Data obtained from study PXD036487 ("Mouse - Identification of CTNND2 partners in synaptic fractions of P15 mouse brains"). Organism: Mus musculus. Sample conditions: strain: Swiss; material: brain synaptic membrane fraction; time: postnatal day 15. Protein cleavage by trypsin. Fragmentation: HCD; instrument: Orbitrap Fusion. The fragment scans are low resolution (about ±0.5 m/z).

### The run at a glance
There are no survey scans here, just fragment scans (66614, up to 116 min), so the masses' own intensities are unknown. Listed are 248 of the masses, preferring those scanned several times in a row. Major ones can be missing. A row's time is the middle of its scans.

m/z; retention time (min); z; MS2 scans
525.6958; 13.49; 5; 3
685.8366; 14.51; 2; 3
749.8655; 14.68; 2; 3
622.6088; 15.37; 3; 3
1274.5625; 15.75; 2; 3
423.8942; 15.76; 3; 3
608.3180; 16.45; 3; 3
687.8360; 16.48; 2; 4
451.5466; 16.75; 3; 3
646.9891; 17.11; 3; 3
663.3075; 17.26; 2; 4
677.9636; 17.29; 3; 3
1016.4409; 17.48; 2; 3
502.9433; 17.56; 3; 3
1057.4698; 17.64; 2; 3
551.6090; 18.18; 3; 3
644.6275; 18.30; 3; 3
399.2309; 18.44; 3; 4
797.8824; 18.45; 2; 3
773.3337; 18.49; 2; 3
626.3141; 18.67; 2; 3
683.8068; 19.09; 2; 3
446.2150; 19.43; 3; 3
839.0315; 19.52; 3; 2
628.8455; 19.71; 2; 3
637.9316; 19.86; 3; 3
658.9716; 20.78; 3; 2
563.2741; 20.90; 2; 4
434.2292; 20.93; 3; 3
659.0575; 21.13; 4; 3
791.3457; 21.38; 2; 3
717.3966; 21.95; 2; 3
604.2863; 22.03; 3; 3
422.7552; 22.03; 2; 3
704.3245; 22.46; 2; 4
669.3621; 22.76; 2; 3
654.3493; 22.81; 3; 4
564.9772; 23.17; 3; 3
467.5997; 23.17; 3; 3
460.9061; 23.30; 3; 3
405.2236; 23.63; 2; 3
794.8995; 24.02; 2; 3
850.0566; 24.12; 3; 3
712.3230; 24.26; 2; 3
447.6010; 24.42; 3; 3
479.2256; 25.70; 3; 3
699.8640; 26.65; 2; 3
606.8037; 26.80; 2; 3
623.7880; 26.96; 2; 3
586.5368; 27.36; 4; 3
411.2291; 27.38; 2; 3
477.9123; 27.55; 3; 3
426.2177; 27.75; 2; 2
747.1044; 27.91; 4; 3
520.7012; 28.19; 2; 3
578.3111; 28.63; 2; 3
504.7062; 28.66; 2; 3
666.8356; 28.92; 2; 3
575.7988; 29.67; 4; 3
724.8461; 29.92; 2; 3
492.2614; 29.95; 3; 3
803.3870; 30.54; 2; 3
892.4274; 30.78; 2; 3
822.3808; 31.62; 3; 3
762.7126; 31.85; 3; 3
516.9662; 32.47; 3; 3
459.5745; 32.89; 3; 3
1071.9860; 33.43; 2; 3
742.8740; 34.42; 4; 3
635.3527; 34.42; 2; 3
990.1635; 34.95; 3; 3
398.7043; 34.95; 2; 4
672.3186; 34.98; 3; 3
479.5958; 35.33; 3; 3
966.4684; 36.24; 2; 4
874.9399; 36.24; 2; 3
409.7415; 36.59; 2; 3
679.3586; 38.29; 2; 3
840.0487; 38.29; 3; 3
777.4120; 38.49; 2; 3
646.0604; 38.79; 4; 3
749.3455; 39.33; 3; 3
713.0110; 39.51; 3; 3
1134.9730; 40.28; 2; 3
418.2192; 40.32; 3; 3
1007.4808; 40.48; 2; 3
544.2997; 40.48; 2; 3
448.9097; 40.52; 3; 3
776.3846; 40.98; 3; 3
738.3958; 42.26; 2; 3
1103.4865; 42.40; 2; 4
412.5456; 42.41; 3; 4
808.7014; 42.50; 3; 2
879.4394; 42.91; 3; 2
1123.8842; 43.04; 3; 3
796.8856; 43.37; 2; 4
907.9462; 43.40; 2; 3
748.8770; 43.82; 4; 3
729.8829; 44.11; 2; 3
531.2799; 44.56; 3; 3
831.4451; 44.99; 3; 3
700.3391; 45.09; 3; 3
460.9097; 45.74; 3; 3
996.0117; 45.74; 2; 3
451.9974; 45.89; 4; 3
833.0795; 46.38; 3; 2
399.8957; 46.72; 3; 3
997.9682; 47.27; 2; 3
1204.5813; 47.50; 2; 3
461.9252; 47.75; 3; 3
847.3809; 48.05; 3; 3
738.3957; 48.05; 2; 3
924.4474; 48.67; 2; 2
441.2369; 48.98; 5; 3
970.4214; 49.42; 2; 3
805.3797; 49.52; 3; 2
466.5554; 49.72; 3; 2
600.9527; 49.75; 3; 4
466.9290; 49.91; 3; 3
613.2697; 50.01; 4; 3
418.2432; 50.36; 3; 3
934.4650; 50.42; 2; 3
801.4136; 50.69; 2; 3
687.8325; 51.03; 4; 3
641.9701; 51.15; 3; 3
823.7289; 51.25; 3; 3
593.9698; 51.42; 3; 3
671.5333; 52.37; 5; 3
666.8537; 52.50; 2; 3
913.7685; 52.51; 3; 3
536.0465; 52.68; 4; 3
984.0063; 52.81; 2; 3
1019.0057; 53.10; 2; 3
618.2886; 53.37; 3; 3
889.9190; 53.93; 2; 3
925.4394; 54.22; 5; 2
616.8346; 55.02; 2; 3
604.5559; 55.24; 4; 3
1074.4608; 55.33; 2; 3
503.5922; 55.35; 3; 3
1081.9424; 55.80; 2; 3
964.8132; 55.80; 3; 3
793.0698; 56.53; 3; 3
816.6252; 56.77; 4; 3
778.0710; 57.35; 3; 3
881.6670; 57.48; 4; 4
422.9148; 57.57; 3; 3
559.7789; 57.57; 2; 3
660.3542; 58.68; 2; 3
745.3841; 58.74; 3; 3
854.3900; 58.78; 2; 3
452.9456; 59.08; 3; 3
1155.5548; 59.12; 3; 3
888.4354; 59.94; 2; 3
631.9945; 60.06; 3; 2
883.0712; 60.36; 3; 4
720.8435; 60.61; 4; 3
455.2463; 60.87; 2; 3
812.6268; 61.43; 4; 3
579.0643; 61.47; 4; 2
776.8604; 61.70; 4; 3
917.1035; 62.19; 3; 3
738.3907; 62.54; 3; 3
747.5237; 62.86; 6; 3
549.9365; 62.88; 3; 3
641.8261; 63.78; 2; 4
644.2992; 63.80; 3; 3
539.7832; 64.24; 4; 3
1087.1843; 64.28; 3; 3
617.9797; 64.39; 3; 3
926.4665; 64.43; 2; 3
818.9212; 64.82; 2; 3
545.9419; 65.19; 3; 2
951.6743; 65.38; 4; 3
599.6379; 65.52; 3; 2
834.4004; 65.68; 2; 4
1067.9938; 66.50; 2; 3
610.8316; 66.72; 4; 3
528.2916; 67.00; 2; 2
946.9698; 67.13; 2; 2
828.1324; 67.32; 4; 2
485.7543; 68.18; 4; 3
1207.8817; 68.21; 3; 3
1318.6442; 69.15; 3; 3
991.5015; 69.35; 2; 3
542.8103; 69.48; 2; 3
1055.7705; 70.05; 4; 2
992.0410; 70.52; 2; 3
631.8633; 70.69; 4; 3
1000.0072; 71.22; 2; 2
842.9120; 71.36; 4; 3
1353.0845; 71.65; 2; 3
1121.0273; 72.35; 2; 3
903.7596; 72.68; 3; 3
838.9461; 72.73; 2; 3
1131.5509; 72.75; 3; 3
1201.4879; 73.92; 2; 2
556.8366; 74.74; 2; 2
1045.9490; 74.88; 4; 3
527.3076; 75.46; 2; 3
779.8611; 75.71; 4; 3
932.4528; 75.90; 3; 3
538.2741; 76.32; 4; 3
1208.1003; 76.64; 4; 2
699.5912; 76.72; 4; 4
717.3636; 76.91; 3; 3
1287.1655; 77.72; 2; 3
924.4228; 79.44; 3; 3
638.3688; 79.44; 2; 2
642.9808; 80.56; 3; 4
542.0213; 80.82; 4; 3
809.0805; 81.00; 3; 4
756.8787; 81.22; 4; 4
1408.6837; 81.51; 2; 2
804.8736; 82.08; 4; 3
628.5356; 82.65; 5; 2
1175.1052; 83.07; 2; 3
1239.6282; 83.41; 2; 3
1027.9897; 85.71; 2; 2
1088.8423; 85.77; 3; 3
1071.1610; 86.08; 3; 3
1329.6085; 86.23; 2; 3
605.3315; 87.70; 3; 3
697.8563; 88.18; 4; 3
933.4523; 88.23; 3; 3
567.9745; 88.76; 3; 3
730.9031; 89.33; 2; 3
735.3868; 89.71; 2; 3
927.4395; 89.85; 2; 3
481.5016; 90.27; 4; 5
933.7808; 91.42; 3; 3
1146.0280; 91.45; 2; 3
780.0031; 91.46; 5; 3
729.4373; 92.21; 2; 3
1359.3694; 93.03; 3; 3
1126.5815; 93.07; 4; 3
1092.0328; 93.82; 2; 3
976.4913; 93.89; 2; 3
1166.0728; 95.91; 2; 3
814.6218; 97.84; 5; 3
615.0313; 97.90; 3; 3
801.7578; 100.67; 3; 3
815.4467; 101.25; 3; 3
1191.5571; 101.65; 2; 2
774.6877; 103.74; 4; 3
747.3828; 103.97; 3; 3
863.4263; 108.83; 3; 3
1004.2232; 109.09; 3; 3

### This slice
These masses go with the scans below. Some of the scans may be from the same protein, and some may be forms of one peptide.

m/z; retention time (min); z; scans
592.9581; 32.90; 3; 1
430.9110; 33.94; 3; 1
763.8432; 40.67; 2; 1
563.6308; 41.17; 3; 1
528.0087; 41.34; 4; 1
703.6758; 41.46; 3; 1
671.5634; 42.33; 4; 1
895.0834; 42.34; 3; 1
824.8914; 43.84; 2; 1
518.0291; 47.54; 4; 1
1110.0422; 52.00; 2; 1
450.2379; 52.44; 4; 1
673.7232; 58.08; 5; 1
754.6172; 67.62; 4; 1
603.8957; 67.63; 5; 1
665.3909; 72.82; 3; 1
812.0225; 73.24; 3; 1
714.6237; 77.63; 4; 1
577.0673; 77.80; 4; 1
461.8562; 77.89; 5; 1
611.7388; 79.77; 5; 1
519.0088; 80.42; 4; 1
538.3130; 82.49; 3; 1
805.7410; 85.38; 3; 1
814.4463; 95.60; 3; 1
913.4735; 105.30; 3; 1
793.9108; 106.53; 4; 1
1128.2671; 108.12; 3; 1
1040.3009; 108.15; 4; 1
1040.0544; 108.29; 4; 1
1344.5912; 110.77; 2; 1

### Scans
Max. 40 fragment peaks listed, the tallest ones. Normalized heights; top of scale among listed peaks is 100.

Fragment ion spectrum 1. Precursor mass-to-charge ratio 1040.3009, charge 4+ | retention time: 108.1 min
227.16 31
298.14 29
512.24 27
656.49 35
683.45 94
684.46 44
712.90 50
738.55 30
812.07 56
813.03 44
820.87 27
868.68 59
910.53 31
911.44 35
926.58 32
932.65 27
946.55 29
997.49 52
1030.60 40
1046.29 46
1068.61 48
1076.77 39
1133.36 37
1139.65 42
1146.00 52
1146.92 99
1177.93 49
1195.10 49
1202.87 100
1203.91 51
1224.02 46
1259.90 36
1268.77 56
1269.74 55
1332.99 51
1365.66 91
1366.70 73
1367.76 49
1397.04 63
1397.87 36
Peaks accounted for: {"512.24": "y4", "910.53": "y8", "997.49": "y9", "1068.61": "y10", "1139.65": "y11", "1365.66": "y13", "683.45": "y13(2+)", "1046.29": "y19(2+)", "1146.00": "y21(2+)", "1202.87": "y22(2+)", "1030.60": "b9", "656.49": "b12(2+)", "712.90": "b13(2+)", "820.87": "b15(2+)", "1332.99": "b24(2+)", "1397.04": "b25(2+)", "738.55": "y14-H2O(2+)", "1268.77": "y12 or b23(2+)", "1366.70": "y13 iso1"}
First choice: ELEFQKGPTPAILESLISINNKLQQPEAASGVLEYAMK with an M+1 precursor
ID confidence: probable, 85%
Lower-ranked matches: something unlisted [unlikely, 15%]
From: Serine/threonine-protein kinase mTOR (Mtor, Q9JLN9)

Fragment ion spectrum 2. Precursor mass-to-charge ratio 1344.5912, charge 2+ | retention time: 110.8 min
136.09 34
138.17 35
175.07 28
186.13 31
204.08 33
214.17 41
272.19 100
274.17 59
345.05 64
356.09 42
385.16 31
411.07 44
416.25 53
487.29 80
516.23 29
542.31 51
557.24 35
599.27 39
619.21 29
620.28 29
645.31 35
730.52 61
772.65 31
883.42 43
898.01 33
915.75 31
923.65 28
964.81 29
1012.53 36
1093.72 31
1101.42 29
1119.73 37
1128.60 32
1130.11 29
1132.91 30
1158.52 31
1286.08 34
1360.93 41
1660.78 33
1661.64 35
Peaks accounted for: {"272.19": "y2", "385.16": "y3", "516.23": "y4", "619.21": "y5", "883.42": "y7", "1012.53": "y8", "1660.78": "y13", "923.65": "y15(2+)", "1101.42": "y18(2+)", "274.17": "b3", "416.25": "b5", "487.29": "b6", "730.52": "b8", "175.07": "y1 or a2", "136.09": "immonium Y", "1661.64": "y13 iso1"}
First choice: MAAAAAWGLGQWDSMEEYTCMIPR
ID confidence: confident, 99%
From: Serine/threonine-protein kinase mTOR (Mtor, Q9JLN9)

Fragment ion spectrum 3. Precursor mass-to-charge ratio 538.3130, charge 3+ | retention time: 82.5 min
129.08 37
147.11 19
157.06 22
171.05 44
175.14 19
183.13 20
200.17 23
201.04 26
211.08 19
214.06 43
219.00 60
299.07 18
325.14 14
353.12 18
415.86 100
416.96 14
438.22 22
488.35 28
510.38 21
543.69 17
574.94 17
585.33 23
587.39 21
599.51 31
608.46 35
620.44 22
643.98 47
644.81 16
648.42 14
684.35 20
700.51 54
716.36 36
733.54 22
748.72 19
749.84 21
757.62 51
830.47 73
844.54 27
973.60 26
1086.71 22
Peaks accounted for: {"175.14": "y1", "488.35": "y4", "587.39": "y5", "716.36": "y6", "844.54": "y7", "973.60": "y8", "1086.71": "y9", "543.69": "y9(2+)", "608.46": "y10(2+)", "643.98": "y11(2+)", "700.51": "y12(2+)", "757.62": "y13(2+)", "214.06": "b2", "157.06": "y1-H2O", "599.51": "y10-H2O(2+)"}
First choice: VNLAELEKEVSILR
ID confidence: confident, 99%
From: Disheveled-associated activator of morphogenesis 2 (Daam2, Q80U19)

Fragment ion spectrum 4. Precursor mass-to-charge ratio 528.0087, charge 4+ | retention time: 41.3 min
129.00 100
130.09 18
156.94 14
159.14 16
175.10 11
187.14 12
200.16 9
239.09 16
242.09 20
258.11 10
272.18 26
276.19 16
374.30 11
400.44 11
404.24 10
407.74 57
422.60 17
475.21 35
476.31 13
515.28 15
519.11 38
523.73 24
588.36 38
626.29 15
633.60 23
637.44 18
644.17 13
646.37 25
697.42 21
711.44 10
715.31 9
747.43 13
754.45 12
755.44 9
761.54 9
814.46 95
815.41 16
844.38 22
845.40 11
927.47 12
Peaks accounted for: {"276.19": "y2", "404.24": "y3", "475.21": "y4", "588.36": "y5", "633.60": "y11(2+)", "239.09": "b2", "644.17": "b5", "715.31": "b6", "844.38": "b7", "646.37": "b11(2+)", "761.54": "b13(2+)", "129.00": "y1-H2O", "626.29": "b5-H2O", "637.44": "b11-H2O(2+)", "258.11": "y2-H2O or b4(2+)", "422.60": "b7(2+) or y11(3+)", "515.28": "b4 or b9(2+)", "523.73": "prec-H2O(4+)", "476.31": "y4 iso1", "845.40": "b7 iso1"}
First choice: HTFEEAEKGFDETLAKEK
ID confidence: confident, 99%
From: Serine/threonine-protein kinase mTOR (Mtor, Q9JLN9)

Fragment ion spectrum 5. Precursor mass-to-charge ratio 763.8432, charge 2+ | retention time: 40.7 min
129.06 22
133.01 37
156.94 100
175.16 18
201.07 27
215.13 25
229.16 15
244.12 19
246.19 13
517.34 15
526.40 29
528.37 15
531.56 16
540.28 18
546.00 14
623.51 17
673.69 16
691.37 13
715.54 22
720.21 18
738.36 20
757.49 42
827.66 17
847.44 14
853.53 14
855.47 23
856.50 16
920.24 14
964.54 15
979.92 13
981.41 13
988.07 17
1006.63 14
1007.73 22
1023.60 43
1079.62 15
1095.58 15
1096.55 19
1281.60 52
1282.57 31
Peaks accounted for: {"133.01": "y1", "246.19": "y2", "964.54": "b9", "1079.62": "b10", "540.28": "b10(2+)", "1281.60": "b12", "229.16": "y2-NH3", "1282.57": "b12 iso1"}
First choice: KLAEMYGGNDSDLN
ID confidence: probable, 90%
From: Cadherin 9 (Cdh9, F8WHU6)

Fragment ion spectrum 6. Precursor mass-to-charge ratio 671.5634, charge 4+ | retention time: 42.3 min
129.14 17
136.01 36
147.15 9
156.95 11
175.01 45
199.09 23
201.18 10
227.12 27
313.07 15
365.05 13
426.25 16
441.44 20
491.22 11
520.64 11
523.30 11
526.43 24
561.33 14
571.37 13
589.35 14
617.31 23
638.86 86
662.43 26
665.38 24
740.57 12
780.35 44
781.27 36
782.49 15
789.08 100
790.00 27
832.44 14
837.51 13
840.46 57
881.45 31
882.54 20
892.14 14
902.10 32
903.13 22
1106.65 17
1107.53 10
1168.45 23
Peaks accounted for: {"175.01": "y1", "561.33": "y4", "662.43": "y5", "1106.65": "y9", "740.57": "y13(2+)", "789.08": "y14(2+)", "526.43": "y14(3+)", "902.10": "y16(2+)", "617.31": "b5", "780.35": "b6", "881.45": "b7", "441.44": "b7(2+)", "227.12": "b2-NH3", "129.14": "a1", "589.35": "y10(2+) or a5", "136.01": "immonium Y", "882.54": "b7 iso1"}
First choice: RSEMLYTPEPNGMASEEVTEKER
ID confidence: confident, 99%
From: Pleckstrin homology domain containing, family A member 5 (Plekha5, E9Q6H8)

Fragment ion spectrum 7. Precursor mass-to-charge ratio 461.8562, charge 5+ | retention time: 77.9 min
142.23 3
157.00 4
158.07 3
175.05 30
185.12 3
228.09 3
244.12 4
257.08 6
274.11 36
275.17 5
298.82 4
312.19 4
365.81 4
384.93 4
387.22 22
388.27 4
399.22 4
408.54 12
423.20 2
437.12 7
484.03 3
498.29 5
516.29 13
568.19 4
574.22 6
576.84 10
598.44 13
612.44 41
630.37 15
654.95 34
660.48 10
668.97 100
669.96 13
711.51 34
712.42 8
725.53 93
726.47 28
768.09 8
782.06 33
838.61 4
Peaks accounted for: {"175.05": "y1", "274.11": "y2", "387.22": "y3", "516.29": "y4", "630.37": "y5", "574.22": "b5", "423.20": "b7(2+)", "576.84": "b10(2+)", "612.44": "b11(2+)", "408.54": "b11(3+)", "668.97": "b12(2+)", "725.53": "b13(2+)", "782.06": "b14(2+)", "157.00": "y1-H2O", "257.08": "y2-NH3", "498.29": "y4-H2O", "388.27": "y3 iso1"}
First choice: GMNRDDRIHGALLILNELVR
ID confidence: confident, 99%
From: Serine/threonine-protein kinase mTOR (Mtor, Q9JLN9)

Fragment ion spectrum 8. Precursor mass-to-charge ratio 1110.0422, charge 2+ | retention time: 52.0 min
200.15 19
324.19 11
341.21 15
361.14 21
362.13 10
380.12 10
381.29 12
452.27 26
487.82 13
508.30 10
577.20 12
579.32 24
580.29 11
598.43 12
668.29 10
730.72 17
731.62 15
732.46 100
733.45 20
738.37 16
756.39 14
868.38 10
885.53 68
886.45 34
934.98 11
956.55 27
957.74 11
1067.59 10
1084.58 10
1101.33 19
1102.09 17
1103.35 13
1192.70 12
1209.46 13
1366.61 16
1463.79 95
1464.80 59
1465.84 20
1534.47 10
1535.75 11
Peaks accounted for: {"361.14": "y2", "577.20": "y4", "885.53": "y7", "956.55": "y8", "1084.58": "y9", "1366.61": "y12", "1463.79": "y13", "732.46": "y13(2+)", "341.21": "b3", "598.43": "b6", "756.39": "b8", "868.38": "y7-NH3", "1067.59": "y9-NH3", "324.19": "b3-NH3", "380.12": "b4-H2O", "381.29": "b4-NH3", "452.27": "b5-NH3", "668.29": "b7-NH3", "738.37": "b8-H2O", "200.15": "a2", "1101.33": "prec-H2O(2+)", "886.45": "y7 iso1", "957.74": "y8 iso1", "1464.80": "y13 iso1"}
First choice: QVLGAESAPPGQQAPPNTDWR
ID confidence: confident, 99%
From: Protocadherin gamma-C3 (Pcdhgc3, Q91XX1)

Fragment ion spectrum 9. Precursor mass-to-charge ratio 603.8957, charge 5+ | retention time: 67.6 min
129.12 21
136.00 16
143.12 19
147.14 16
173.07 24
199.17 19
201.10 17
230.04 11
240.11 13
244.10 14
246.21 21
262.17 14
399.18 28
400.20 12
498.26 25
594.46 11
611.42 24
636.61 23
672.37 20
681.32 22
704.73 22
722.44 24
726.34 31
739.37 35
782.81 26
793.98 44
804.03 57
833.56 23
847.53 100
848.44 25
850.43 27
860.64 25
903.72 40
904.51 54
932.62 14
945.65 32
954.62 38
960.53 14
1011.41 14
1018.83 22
Peaks accounted for: {"147.14": "y1", "262.17": "y2", "399.18": "y3", "498.26": "y4", "611.42": "y5", "739.37": "y6", "201.10": "b2", "903.72": "b15(2+)", "960.53": "b16(2+)", "1011.41": "b17(2+)", "129.12": "y1-H2O", "244.10": "y2-H2O", "722.44": "y6-NH3", "850.43": "y7-NH3", "173.07": "a2"}
First choice: ISSMEGERLREEMEEITQQQLVHDK
ID confidence: probable, 90%
From: Serine/threonine-protein kinase mTOR (Mtor, Q9JLN9)

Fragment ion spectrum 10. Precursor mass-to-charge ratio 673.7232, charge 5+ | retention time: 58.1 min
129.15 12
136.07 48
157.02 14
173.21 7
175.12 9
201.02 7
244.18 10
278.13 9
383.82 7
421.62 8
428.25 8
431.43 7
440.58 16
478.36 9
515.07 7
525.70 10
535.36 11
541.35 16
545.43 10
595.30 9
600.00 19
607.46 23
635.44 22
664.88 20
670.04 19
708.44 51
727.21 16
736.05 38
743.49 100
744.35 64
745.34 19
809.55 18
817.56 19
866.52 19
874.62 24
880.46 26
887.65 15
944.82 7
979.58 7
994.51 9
Peaks accounted for: {"175.12": "y1", "428.25": "y4", "515.07": "y5", "743.49": "y7", "880.46": "y8", "979.58": "y9", "525.70": "y10(2+)", "708.44": "y13(2+)", "809.55": "y15(2+)", "866.52": "y16(2+)", "421.62": "b7(2+)", "478.36": "b8(2+)", "535.36": "b9(2+)", "600.00": "b10(2+)", "635.44": "b11(2+)", "736.05": "b13(2+)", "817.56": "b14(2+)", "874.62": "b15(2+)", "157.02": "y1-H2O", "607.46": "y11(2+) or b5-NH3", "136.07": "immonium Y"}
First choice: KERPISMINEASNYNMASDYAVHPMSPVGR
ID confidence: confident, 99%
From: Pleckstrin homology domain containing, family A member 5 (Plekha5, E9Q6H8)

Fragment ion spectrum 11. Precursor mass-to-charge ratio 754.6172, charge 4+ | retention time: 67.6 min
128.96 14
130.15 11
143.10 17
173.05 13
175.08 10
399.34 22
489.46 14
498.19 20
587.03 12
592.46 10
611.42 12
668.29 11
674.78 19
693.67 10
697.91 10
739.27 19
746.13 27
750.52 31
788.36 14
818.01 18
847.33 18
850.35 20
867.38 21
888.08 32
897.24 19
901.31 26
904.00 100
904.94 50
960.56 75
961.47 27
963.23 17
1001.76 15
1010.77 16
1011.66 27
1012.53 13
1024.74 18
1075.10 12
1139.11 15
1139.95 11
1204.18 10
Same neutral mass as scan 9, in a different charge state and at about the same time. Shared peaks include that scan's b15(2+), b16(2+), y3, y4, y5 and y6.
Peaks accounted for: {"399.34": "y3", "498.19": "y4", "611.42": "y5", "739.27": "y6", "867.38": "y7", "904.00": "b15(2+)", "960.56": "b16(2+)", "1010.77": "b17(2+)", "1075.10": "b18(2+)", "1139.11": "b19(2+)", "128.96": "y1-H2O", "850.35": "y7-NH3", "173.05": "a2"}
First choice: ISSMEGERLREEMEEITQQQLVHDK
ID confidence: probable, 90%
From: Serine/threonine-protein kinase mTOR (Mtor, Q9JLN9)

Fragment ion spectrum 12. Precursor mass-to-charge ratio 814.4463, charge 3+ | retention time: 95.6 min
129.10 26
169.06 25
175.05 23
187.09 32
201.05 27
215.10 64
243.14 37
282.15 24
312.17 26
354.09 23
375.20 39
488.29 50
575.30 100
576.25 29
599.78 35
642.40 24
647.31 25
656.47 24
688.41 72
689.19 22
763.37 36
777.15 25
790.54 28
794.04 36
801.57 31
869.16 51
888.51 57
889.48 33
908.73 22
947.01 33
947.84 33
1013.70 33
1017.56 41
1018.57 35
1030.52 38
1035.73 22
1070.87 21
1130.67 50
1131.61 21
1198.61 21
Peaks accounted for: {"375.20": "y3", "488.29": "y4", "575.30": "y5", "688.41": "y6", "801.57": "y7", "888.51": "y8", "1017.56": "y9", "1130.67": "y10", "1035.73": "y19(2+)", "243.14": "b2", "647.31": "b5", "1030.52": "b9", "1198.61": "b11", "599.78": "b11(2+)", "656.47": "b12(2+)", "129.10": "y1-H2O", "354.09": "b3-H2O", "215.10": "a2", "576.25": "y5 iso1", "889.48": "y8 iso1", "1131.61": "y10 iso1"}
First choice: ELEFQKGPTPAILESLISINNK
ID confidence: confident, 99%
From: Serine/threonine-protein kinase mTOR (Mtor, Q9JLN9)

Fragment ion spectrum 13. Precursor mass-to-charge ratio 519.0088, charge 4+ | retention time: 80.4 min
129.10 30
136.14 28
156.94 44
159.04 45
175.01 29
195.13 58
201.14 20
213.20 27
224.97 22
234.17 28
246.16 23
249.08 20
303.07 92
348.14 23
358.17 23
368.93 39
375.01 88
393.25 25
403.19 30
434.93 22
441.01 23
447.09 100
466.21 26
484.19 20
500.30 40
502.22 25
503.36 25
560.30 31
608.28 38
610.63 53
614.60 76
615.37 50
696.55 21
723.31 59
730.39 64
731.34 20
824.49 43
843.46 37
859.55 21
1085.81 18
Peaks accounted for: {"447.09": "y3", "560.30": "y4", "730.39": "y6", "859.55": "y7", "466.21": "b4", "723.31": "b6", "608.28": "b10(2+)", "129.10": "y1-H2O", "136.14": "immonium Y", "159.04": "immonium W", "731.34": "y6 iso1"}
First choice: AWHAWAVMNFEAVLHYK
ID confidence: probable, 90%
From: Serine/threonine-protein kinase mTOR (Mtor, Q9JLN9)

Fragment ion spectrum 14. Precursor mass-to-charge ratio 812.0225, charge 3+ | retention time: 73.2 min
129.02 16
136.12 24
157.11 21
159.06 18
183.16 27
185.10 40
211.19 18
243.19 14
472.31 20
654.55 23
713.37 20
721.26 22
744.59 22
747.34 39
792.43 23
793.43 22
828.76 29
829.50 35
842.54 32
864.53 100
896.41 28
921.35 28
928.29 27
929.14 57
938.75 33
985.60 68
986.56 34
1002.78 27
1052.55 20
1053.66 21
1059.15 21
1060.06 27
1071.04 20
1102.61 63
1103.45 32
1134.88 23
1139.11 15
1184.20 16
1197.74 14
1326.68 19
Peaks accounted for: {"721.26": "y5", "792.43": "y6", "921.35": "y7", "1052.55": "y8", "747.34": "y12(2+)", "828.76": "y13(2+)", "864.53": "y14(2+)", "928.29": "y15(2+)", "985.60": "y16(2+)", "1059.15": "y17(2+)", "1102.61": "y18(2+)", "157.11": "y1-H2O", "136.12": "immonium Y", "159.06": "immonium W"}
First choice: ETSFNQAYGRDLMEAQEWCR
ID confidence: confident, 99%
From: Serine/threonine-protein kinase mTOR (Mtor, Q9JLN9)

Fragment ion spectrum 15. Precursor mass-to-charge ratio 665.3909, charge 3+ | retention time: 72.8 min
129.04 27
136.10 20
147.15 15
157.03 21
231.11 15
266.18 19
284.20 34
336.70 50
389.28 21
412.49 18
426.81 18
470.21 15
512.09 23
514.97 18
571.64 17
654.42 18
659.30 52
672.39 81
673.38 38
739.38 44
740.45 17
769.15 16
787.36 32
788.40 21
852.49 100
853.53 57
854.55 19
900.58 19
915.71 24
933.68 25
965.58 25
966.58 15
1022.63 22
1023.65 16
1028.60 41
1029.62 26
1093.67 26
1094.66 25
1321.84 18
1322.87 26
Peaks accounted for: {"147.15": "y1", "284.20": "y2", "672.39": "y5", "336.70": "y5(2+)", "787.36": "y6", "900.58": "y7", "1028.60": "y9", "514.97": "y9(2+)", "571.64": "y10(2+)", "470.21": "b4", "739.38": "b7", "852.49": "b8", "426.81": "b8(2+)", "965.58": "b9", "1022.63": "b10", "512.09": "b10(2+)", "1093.67": "b11", "1321.84": "b13", "129.04": "y1-H2O", "266.18": "y2-H2O", "654.42": "a6 or y5-H2O", "659.30": "prec-H2O(3+)", "136.10": "immonium Y", "673.38": "y5 iso1", "740.45": "b7 iso1", "788.40": "y6 iso1", "853.53": "b8 iso1", "966.58": "b9 iso1", "1023.65": "b10 iso1", "1029.62": "y9 iso1"}
First choice: EAIRVLGLLGALDPYKHK with an M+1 precursor
ID confidence: confident, 99%
From: Serine/threonine-protein kinase mTOR (Mtor, Q9JLN9)

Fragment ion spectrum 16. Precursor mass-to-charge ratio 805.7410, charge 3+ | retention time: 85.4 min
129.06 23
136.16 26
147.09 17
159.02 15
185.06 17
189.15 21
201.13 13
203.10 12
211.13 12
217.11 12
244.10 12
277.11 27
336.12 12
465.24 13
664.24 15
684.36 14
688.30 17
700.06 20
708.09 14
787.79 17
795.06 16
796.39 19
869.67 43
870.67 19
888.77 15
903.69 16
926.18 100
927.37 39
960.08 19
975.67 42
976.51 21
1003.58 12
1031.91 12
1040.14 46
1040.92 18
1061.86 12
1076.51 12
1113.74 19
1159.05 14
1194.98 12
Peaks accounted for: {"147.09": "y1", "700.06": "y12(2+)", "869.67": "y15(2+)", "926.18": "y16(2+)", "975.67": "y17(2+)", "1040.14": "y18(2+)", "1113.74": "y19(2+)", "189.15": "b2", "336.12": "b3", "465.24": "b4"}
First choice: GMFEVLEPLHAMMERGPQTLK with an M+1 precursor
ID confidence: probable, 90%
From: Serine/threonine-protein kinase mTOR (Mtor, Q9JLN9)

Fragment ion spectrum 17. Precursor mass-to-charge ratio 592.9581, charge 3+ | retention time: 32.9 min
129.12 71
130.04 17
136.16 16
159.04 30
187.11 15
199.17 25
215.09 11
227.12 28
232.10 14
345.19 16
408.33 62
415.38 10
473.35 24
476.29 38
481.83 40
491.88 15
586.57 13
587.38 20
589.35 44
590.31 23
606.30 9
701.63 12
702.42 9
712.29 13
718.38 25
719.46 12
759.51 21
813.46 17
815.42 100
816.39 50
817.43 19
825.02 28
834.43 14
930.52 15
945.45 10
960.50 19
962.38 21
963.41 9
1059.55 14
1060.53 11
Peaks accounted for: {"232.10": "y2", "345.19": "y3", "476.29": "y4", "589.35": "y5", "815.42": "y7", "408.33": "y7(2+)", "930.52": "y8", "759.51": "y13(2+)", "825.02": "y14(2+)", "962.38": "b8", "481.83": "b8(2+)", "215.09": "y2-NH3", "415.38": "b7-H2O(2+)", "718.38": "y6 or b6", "1059.55": "y9 or b9", "816.39": "y7 iso1", "963.41": "b8 iso1"}
First choice: KMDTNKEDPELMLGR
ID confidence: confident, 99%
From: Serine/threonine-protein kinase mTOR (Mtor, Q9JLN9)

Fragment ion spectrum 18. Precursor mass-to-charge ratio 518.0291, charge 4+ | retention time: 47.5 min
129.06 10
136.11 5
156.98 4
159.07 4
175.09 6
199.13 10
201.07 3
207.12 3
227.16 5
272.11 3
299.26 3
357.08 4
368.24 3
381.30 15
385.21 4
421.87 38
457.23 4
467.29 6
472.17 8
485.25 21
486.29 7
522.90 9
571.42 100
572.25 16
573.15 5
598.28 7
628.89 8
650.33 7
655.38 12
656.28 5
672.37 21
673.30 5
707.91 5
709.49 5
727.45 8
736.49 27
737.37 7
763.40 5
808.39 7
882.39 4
Peaks accounted for: {"175.09": "y1", "385.21": "y3", "421.87": "y7(2+)", "571.42": "y10(2+)", "381.30": "y10(3+)", "672.37": "y12(2+)", "707.91": "y13(2+)", "736.49": "y14(2+)", "299.26": "b3", "485.25": "b5", "598.28": "b6", "655.38": "b7", "727.45": "y14-H2O(2+)", "467.29": "b5-H2O", "882.39": "b18-H2O(2+)", "457.23": "a5", "522.90": "y9(2+) or y15-H2O(3+)", "628.89": "y11(2+) or y18(3+)", "486.29": "b5 iso1", "656.28": "b7 iso1"}
First choice: KGLSVLGASDPSDVRDSPLR
ID confidence: confident, 99%
From: Pleckstrin homology domain containing, family A member 5 (Plekha5, E9Q6H8)

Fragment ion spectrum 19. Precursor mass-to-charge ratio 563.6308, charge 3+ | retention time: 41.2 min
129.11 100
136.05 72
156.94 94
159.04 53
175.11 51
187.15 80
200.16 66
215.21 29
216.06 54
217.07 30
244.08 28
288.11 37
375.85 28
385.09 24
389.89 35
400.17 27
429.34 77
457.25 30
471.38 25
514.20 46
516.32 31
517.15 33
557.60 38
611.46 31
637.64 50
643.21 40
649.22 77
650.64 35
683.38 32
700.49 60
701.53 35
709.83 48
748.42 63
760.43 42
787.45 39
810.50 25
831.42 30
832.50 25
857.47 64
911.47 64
Peaks accounted for: {"175.11": "y1", "288.11": "y2", "649.22": "y5", "748.42": "y6", "911.47": "y7", "709.83": "y11(2+)", "400.17": "b4", "389.89": "b7(2+)", "471.38": "b8(2+)", "557.60": "prec-H2O(3+)", "136.05": "immonium Y"}
First choice: AAKELQHYVTMELR
ID confidence: confident, 99%
From: Serine/threonine-protein kinase mTOR (Mtor, Q9JLN9)

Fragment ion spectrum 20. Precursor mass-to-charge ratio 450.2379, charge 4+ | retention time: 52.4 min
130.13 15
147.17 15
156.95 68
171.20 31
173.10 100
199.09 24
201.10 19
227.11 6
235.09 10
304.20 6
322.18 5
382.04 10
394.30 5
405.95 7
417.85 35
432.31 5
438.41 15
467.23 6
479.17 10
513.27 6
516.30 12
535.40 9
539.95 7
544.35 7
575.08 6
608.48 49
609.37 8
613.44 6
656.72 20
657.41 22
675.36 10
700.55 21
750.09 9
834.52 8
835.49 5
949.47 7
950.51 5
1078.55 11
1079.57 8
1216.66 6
Peaks accounted for: {"147.17": "y1", "834.52": "y6", "949.47": "y7", "1078.55": "y8", "608.48": "y9(2+)", "405.95": "y9(3+)", "656.72": "y10(2+)", "438.41": "y10(3+)", "700.55": "y11(2+)", "750.09": "y12(2+)", "201.10": "b2", "130.13": "y1-NH3", "173.10": "a2", "417.85": "y6(2+) or b11(3+)", "835.49": "y6 iso1", "950.51": "y7 iso1", "1079.57": "y8 iso1"}
First choice: SLVVSPHEDMRTWLK
ID confidence: confident, 99%
From: Serine/threonine-protein kinase mTOR (Mtor, Q9JLN9)

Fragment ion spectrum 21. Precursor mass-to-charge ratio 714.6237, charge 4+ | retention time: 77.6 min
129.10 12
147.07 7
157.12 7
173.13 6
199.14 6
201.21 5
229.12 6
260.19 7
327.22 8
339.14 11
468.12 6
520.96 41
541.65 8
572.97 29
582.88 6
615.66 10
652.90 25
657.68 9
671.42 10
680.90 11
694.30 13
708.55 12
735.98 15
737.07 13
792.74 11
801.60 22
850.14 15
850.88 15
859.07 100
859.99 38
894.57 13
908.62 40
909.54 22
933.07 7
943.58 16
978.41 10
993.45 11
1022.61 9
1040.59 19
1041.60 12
Peaks accounted for: {"147.07": "y1", "260.19": "y2", "943.58": "y8", "1040.59": "y9", "520.96": "y9(2+)", "671.42": "b6", "694.30": "b12(2+)", "801.60": "b14(2+)", "859.07": "b15(2+)", "572.97": "b15(3+)", "908.62": "b16(2+)", "129.10": "y1-H2O", "1022.61": "y9-H2O", "339.14": "b3-H2O", "735.98": "b13-H2O(2+)", "850.14": "y15(2+) or b15-H2O(2+)", "1041.60": "y9 iso1"}
First choice: DKLTGRDFSHDDTLDVPTQVELLIK
ID confidence: confident, 98%
From: Serine/threonine-protein kinase mTOR (Mtor, Q9JLN9)

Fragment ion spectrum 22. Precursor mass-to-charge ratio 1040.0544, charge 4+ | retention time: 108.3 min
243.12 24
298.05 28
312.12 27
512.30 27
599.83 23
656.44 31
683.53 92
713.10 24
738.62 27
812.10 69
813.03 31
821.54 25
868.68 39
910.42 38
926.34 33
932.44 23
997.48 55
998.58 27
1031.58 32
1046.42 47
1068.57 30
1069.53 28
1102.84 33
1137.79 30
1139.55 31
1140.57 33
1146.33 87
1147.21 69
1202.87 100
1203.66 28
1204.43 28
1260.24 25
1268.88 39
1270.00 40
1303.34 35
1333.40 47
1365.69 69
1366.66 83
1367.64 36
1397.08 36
Relative to scan 12, the neutral mass is about 1715.87 Da heavier. Shared peaks include scan 12's b2, b11(2+) and b12(2+).
Peaks accounted for: {"512.30": "y4", "910.42": "y8", "997.48": "y9", "1068.57": "y10", "1139.55": "y11", "1365.69": "y13", "683.53": "y13(2+)", "932.44": "y17(2+)", "1046.42": "y19(2+)", "1102.84": "y20(2+)", "1146.33": "y21(2+)", "1202.87": "y22(2+)", "243.12": "b2", "599.83": "b11(2+)", "656.44": "b12(2+)", "713.10": "b13(2+)", "1268.88": "b23(2+)", "1397.08": "b25(2+)", "998.58": "y9 iso1"}
First choice: ELEFQKGPTPAILESLISINNKLQQPEAASGVLEYAMK
ID confidence: probable, 90%
From: Serine/threonine-protein kinase mTOR (Mtor, Q9JLN9)

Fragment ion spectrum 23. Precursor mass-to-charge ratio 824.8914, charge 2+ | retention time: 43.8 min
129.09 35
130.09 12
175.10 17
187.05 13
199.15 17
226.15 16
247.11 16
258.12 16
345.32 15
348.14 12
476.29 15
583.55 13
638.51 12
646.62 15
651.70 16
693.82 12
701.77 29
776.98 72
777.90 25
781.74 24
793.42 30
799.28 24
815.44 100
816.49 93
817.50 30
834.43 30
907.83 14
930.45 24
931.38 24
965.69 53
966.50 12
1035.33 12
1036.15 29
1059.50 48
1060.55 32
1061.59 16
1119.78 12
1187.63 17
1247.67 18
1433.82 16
Against scan 17, the neutral mass is about 128.08 Da lighter. The peaks in common include that scan's y3, y4, y7 and y8. Moved by the same mass: scan 17's b8 to 834.43 (b7 here).
Peaks accounted for: {"175.10": "y1", "345.32": "y3", "476.29": "y4", "815.44": "y7", "930.45": "y8", "1059.50": "y9", "1187.63": "y10", "701.77": "y12(2+)", "247.11": "b2", "348.14": "b3", "834.43": "b7", "931.38": "b8", "1060.55": "y9 iso1"}
First choice: MDTNKEDPELMLGR
ID confidence: probable, 90%
From: Serine/threonine-protein kinase mTOR (Mtor, Q9JLN9)

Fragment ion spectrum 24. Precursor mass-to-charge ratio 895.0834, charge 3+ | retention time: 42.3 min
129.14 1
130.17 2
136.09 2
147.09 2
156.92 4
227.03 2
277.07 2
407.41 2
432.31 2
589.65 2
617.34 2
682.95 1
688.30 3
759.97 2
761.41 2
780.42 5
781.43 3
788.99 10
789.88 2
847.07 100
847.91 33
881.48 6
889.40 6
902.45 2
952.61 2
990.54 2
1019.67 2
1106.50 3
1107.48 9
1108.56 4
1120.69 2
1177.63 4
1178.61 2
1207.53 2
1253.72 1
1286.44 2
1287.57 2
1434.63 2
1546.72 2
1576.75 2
Same neutral mass as scan 6, at another charge and at about the same time. Recurring here: that scan's b5, b7, y9 and y14(2+).
Peaks accounted for: {"432.31": "y3", "761.41": "y6", "1019.67": "y8", "1106.50": "y9", "1177.63": "y10", "1576.75": "y14", "788.99": "y14(2+)", "617.34": "b5", "881.48": "b7", "1107.48": "b9", "688.30": "b12(2+)", "136.09": "immonium Y", "1108.56": "b9 iso1", "1178.61": "y10 iso1"}
First choice: RSEMLYTPEPNGMASEEVTEKER
ID confidence: confident, 99%
From: Pleckstrin homology domain containing, family A member 5 (Plekha5, E9Q6H8)

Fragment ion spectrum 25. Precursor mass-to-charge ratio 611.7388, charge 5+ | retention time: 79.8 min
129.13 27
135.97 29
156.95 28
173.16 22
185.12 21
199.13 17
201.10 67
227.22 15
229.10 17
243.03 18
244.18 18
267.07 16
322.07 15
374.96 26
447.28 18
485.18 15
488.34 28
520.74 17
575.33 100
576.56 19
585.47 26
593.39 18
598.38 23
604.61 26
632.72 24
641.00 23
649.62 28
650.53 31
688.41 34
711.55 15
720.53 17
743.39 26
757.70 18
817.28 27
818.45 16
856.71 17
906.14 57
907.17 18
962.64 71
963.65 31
Peaks accounted for: {"488.34": "y4", "575.33": "y5", "688.41": "y6", "185.12": "b2", "322.07": "b3", "485.18": "b4", "906.14": "b16(2+)", "604.61": "b16(3+)", "129.13": "y1-H2O", "135.97": "immonium Y"}
First choice: ALHYKELEFQKGPTPAILESLISINNK with an M+1 precursor
ID confidence: probable, 90%
From: Serine/threonine-protein kinase mTOR (Mtor, Q9JLN9)

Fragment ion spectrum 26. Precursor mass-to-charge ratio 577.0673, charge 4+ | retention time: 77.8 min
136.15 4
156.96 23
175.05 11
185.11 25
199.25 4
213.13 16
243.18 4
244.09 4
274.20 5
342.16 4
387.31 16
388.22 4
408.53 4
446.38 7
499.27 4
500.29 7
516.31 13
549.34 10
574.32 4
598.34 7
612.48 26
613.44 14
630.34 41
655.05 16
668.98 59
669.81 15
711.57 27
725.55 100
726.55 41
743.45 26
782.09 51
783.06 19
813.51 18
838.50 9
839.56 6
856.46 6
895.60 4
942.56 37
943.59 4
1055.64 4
The same neutral mass as scan 7, in a different charge state and at about the same time. The peaks in common include that scan's b12(2+), b13(2+), b14(2+), y1, y2, y3, y4 and y5.
Peaks accounted for: {"175.05": "y1", "274.20": "y2", "387.31": "y3", "516.31": "y4", "630.34": "y5", "743.45": "y6", "856.46": "y7", "574.32": "b5", "612.48": "b11(2+)", "668.98": "b12(2+)", "725.55": "b13(2+)", "782.09": "b14(2+)", "895.60": "b16(2+)", "499.27": "y4-NH3", "838.50": "b15(2+) or y7-H2O", "388.22": "y3 iso1"}
First choice: GMNRDDRIHGALLILNELVR
ID confidence: confident, 99%
From: Serine/threonine-protein kinase mTOR (Mtor, Q9JLN9)

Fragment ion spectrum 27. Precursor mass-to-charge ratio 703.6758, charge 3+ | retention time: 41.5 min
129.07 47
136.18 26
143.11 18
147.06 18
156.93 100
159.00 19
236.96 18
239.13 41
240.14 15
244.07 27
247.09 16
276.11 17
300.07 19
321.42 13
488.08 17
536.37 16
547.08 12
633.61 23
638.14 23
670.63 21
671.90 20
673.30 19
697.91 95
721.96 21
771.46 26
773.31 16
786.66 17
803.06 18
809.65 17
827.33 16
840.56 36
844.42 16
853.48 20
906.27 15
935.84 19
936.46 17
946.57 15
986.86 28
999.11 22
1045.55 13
Same neutral mass as scan 4, at another charge and at about the same time. Shared peaks include scan 4's b2, b7, y2 and y11(2+).
Peaks accounted for: {"147.06": "y1", "276.11": "y2", "633.61": "y11(2+)", "935.84": "y16(2+)", "986.86": "y17(2+)", "239.13": "b2", "844.42": "b7", "129.07": "y1-H2O", "853.48": "b15(2+) or y15-H2O(2+)"}
First choice: HTFEEAEKGFDETLAKEK
ID confidence: probable, 90%
From: Serine/threonine-protein kinase mTOR (Mtor, Q9JLN9)

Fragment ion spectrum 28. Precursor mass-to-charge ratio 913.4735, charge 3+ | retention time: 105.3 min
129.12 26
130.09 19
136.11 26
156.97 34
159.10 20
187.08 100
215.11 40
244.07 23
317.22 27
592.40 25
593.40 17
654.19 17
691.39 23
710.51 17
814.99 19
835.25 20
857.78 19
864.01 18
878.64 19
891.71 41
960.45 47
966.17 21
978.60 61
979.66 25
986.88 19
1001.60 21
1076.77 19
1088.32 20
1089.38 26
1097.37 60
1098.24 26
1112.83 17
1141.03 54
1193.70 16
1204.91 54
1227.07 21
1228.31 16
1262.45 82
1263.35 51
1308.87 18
Peaks accounted for: {"317.22": "y3", "159.10": "y3(2+)", "592.40": "y5", "691.39": "y6", "891.71": "y8", "978.60": "y9", "654.19": "y12(2+)", "1097.37": "y20(2+)", "1141.03": "y21(2+)", "1204.91": "y22(2+)", "1262.45": "y23(2+)", "215.11": "b2", "129.12": "y1-H2O", "1088.32": "y20-H2O(2+)", "814.99": "b15-H2O(2+)", "187.08": "a2 or y2-NH3", "979.66": "y9 iso1"}
First choice: TLDQSPELRSTAMDTLSSLVFQLGK with an M+1 precursor
ID confidence: probable, 90%
From: Serine/threonine-protein kinase mTOR (Mtor, Q9JLN9)

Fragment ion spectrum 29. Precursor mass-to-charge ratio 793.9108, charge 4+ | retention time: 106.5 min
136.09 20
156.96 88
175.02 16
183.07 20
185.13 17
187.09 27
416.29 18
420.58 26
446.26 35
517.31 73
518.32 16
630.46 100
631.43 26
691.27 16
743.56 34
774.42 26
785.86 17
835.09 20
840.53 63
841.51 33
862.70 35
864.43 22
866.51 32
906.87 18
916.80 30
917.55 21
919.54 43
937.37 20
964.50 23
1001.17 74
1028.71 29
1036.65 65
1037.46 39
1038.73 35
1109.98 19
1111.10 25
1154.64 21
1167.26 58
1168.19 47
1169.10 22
Peaks accounted for: {"175.02": "y1", "446.26": "y4", "517.31": "y5", "630.46": "y6", "743.56": "y7", "840.53": "y8", "862.70": "b15(2+)", "919.54": "b16(2+)", "1001.17": "b17(2+)", "1036.65": "b18(2+)", "1109.98": "b19(2+)", "1167.26": "b20(2+)", "1154.64": "y11-H2O", "136.09": "immonium Y", "518.32": "y5 iso1", "631.43": "y6 iso1", "841.51": "y8 iso1"}
First choice: GILLQANSDKDMHDWLYAFNPLLAGTIR
ID confidence: probable, 90%
From: Kinesin-like protein KIF1A (Kif1a, P33173)

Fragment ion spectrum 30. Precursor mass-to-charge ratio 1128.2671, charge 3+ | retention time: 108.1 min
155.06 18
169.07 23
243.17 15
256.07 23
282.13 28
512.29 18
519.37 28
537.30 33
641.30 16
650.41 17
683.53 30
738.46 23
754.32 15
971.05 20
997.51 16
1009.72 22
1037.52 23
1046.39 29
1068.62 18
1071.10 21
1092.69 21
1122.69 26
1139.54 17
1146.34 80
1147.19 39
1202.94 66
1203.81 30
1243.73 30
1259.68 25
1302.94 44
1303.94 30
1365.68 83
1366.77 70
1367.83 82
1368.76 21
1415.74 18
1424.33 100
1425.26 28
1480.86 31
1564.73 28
Compared with scan 22, the neutral mass is about 774.41 Da lighter. The peaks in common include scan 22's y9, y10, y11, y13, y13(2+), y19(2+), y21(2+) and y22(2+). Moved by the same mass, divided by the ion's charge: scan 22's b25(2+) to 1009.72 (b19(2+) here).
Peaks accounted for: {"512.29": "y4", "641.30": "y5", "754.32": "y6", "997.51": "y9", "1068.62": "y10", "1139.54": "y11", "1365.68": "y13", "683.53": "y13(2+)", "1046.39": "y19(2+)", "1146.34": "y21(2+)", "1202.94": "y22(2+)", "1302.94": "y24(2+)", "1564.73": "y29(2+)", "155.06": "b2", "256.07": "b3", "537.30": "b6", "650.41": "b7", "1092.69": "b11", "1009.72": "b19(2+)", "1071.10": "y30-H2O(3+)", "519.37": "b6-H2O", "1366.77": "y13 iso1"}
First choice: GPTPAILESLISINNKLQQPEAASGVLEYAMK
ID confidence: probable, 90%
From: Serine/threonine-protein kinase mTOR (Mtor, Q9JLN9)

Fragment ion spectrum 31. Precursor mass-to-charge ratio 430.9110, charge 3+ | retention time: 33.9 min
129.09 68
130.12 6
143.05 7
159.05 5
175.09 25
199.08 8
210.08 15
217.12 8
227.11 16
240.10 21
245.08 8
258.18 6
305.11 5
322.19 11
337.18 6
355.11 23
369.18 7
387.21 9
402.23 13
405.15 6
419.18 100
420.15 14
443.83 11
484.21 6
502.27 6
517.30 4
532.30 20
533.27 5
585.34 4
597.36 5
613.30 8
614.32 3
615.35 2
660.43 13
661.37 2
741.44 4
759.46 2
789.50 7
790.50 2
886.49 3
Peaks accounted for: {"175.09": "y1", "322.19": "y2", "419.18": "y3", "210.08": "y3(2+)", "532.30": "y4", "660.43": "y5", "789.50": "y6", "886.49": "y7", "443.83": "y7(2+)", "517.30": "y8(2+)", "258.18": "b2", "405.15": "b3", "502.27": "b4", "759.46": "b6", "305.11": "y2-NH3", "402.23": "y3-NH3", "240.10": "b2-H2O", "387.21": "b3-H2O", "484.21": "b4-H2O", "613.30": "b5-H2O", "741.44": "b6-H2O", "420.15": "y3 iso1", "533.27": "y4 iso1", "614.32": "b5-H2O iso1", "661.37": "y5 iso1", "790.50": "y6 iso1"}
First choice: EKFPEKIPFR
ID confidence: confident, 99%
From: Serine/threonine-protein kinase mTOR (Mtor, Q9JLN9)

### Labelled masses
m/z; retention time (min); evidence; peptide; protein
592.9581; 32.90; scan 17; KMDTNKEDPELMLGR; Mtor
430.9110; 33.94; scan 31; EKFPEKIPFR; Mtor
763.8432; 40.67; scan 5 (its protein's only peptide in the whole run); KLAEMYGGNDSDLN; Cdh9 (rests on one peptide)
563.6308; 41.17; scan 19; AAKELQHYVTMELR; Mtor
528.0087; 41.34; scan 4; HTFEEAEKGFDETLAKEK; Mtor
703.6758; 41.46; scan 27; HTFEEAEKGFDETLAKEK; Mtor
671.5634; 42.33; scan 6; RSEMLYTPEPNGMASEEVTEKER; Plekha5
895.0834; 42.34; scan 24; RSEMLYTPEPNGMASEEVTEKER; Plekha5
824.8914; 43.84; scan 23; MDTNKEDPELMLGR; Mtor
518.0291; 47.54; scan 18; KGLSVLGASDPSDVRDSPLR; Plekha5
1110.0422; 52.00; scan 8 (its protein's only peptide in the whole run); QVLGAESAPPGQQAPPNTDWR; Pcdhgc3 (rests on one peptide)
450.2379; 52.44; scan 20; SLVVSPHEDMRTWLK; Mtor
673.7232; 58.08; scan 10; KERPISMINEASNYNMASDYAVHPMSPVGR; Plekha5
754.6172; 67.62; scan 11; ISSMEGERLREEMEEITQQQLVHDK; Mtor
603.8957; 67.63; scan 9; ISSMEGERLREEMEEITQQQLVHDK; Mtor
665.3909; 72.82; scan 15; EAIRVLGLLGALDPYKHK with an M+1 precursor; Mtor
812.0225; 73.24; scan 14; ETSFNQAYGRDLMEAQEWCR; Mtor
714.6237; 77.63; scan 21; DKLTGRDFSHDDTLDVPTQVELLIK; Mtor
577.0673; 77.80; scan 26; GMNRDDRIHGALLILNELVR; Mtor
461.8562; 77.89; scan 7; GMNRDDRIHGALLILNELVR; Mtor
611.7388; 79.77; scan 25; ALHYKELEFQKGPTPAILESLISINNK with an M+1 precursor; Mtor
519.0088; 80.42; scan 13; AWHAWAVMNFEAVLHYK; Mtor
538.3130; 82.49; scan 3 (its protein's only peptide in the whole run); VNLAELEKEVSILR; Daam2 (rests on one peptide)
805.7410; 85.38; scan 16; GMFEVLEPLHAMMERGPQTLK with an M+1 precursor; Mtor
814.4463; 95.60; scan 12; ELEFQKGPTPAILESLISINNK; Mtor
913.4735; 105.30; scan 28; TLDQSPELRSTAMDTLSSLVFQLGK with an M+1 precursor; Mtor
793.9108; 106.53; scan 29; GILLQANSDKDMHDWLYAFNPLLAGTIR; Kif1a
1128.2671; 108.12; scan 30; GPTPAILESLISINNKLQQPEAASGVLEYAMK; Mtor
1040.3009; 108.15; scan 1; ELEFQKGPTPAILESLISINNKLQQPEAASGVLEYAMK with an M+1 precursor; Mtor
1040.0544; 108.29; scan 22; ELEFQKGPTPAILESLISINNKLQQPEAASGVLEYAMK; Mtor
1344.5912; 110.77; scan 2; MAAAAAWGLGQWDSMEEYTCMIPR; Mtor

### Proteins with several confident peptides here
- Scans 1, 2, 4, 7, 9, 11, 12, 13, 14, 15, 16, 17, 19, 20, 21, 22, 23, 25, 26, 27, 28, 30 and 31: 19 peptides of Serine/threonine-protein kinase mTOR (Mtor, Q9JLN9). These scans cover residues 40-53, 236-298, 883-900, 1162-1186, 1396-1438, 1466-1480, 1515-1538, 1641-1655, 1789-1805, 2046-2086, 2369-2378 and 2506-2530 of its 2549 residues.
- Scans 6, 10, 18 and 24: 3 peptides of Pleckstrin homology domain containing, family A member 5 (Plekha5, E9Q6H8). These scans cover residues 116-145, 1087-1106 and 1159-1181 of its 1269 residues.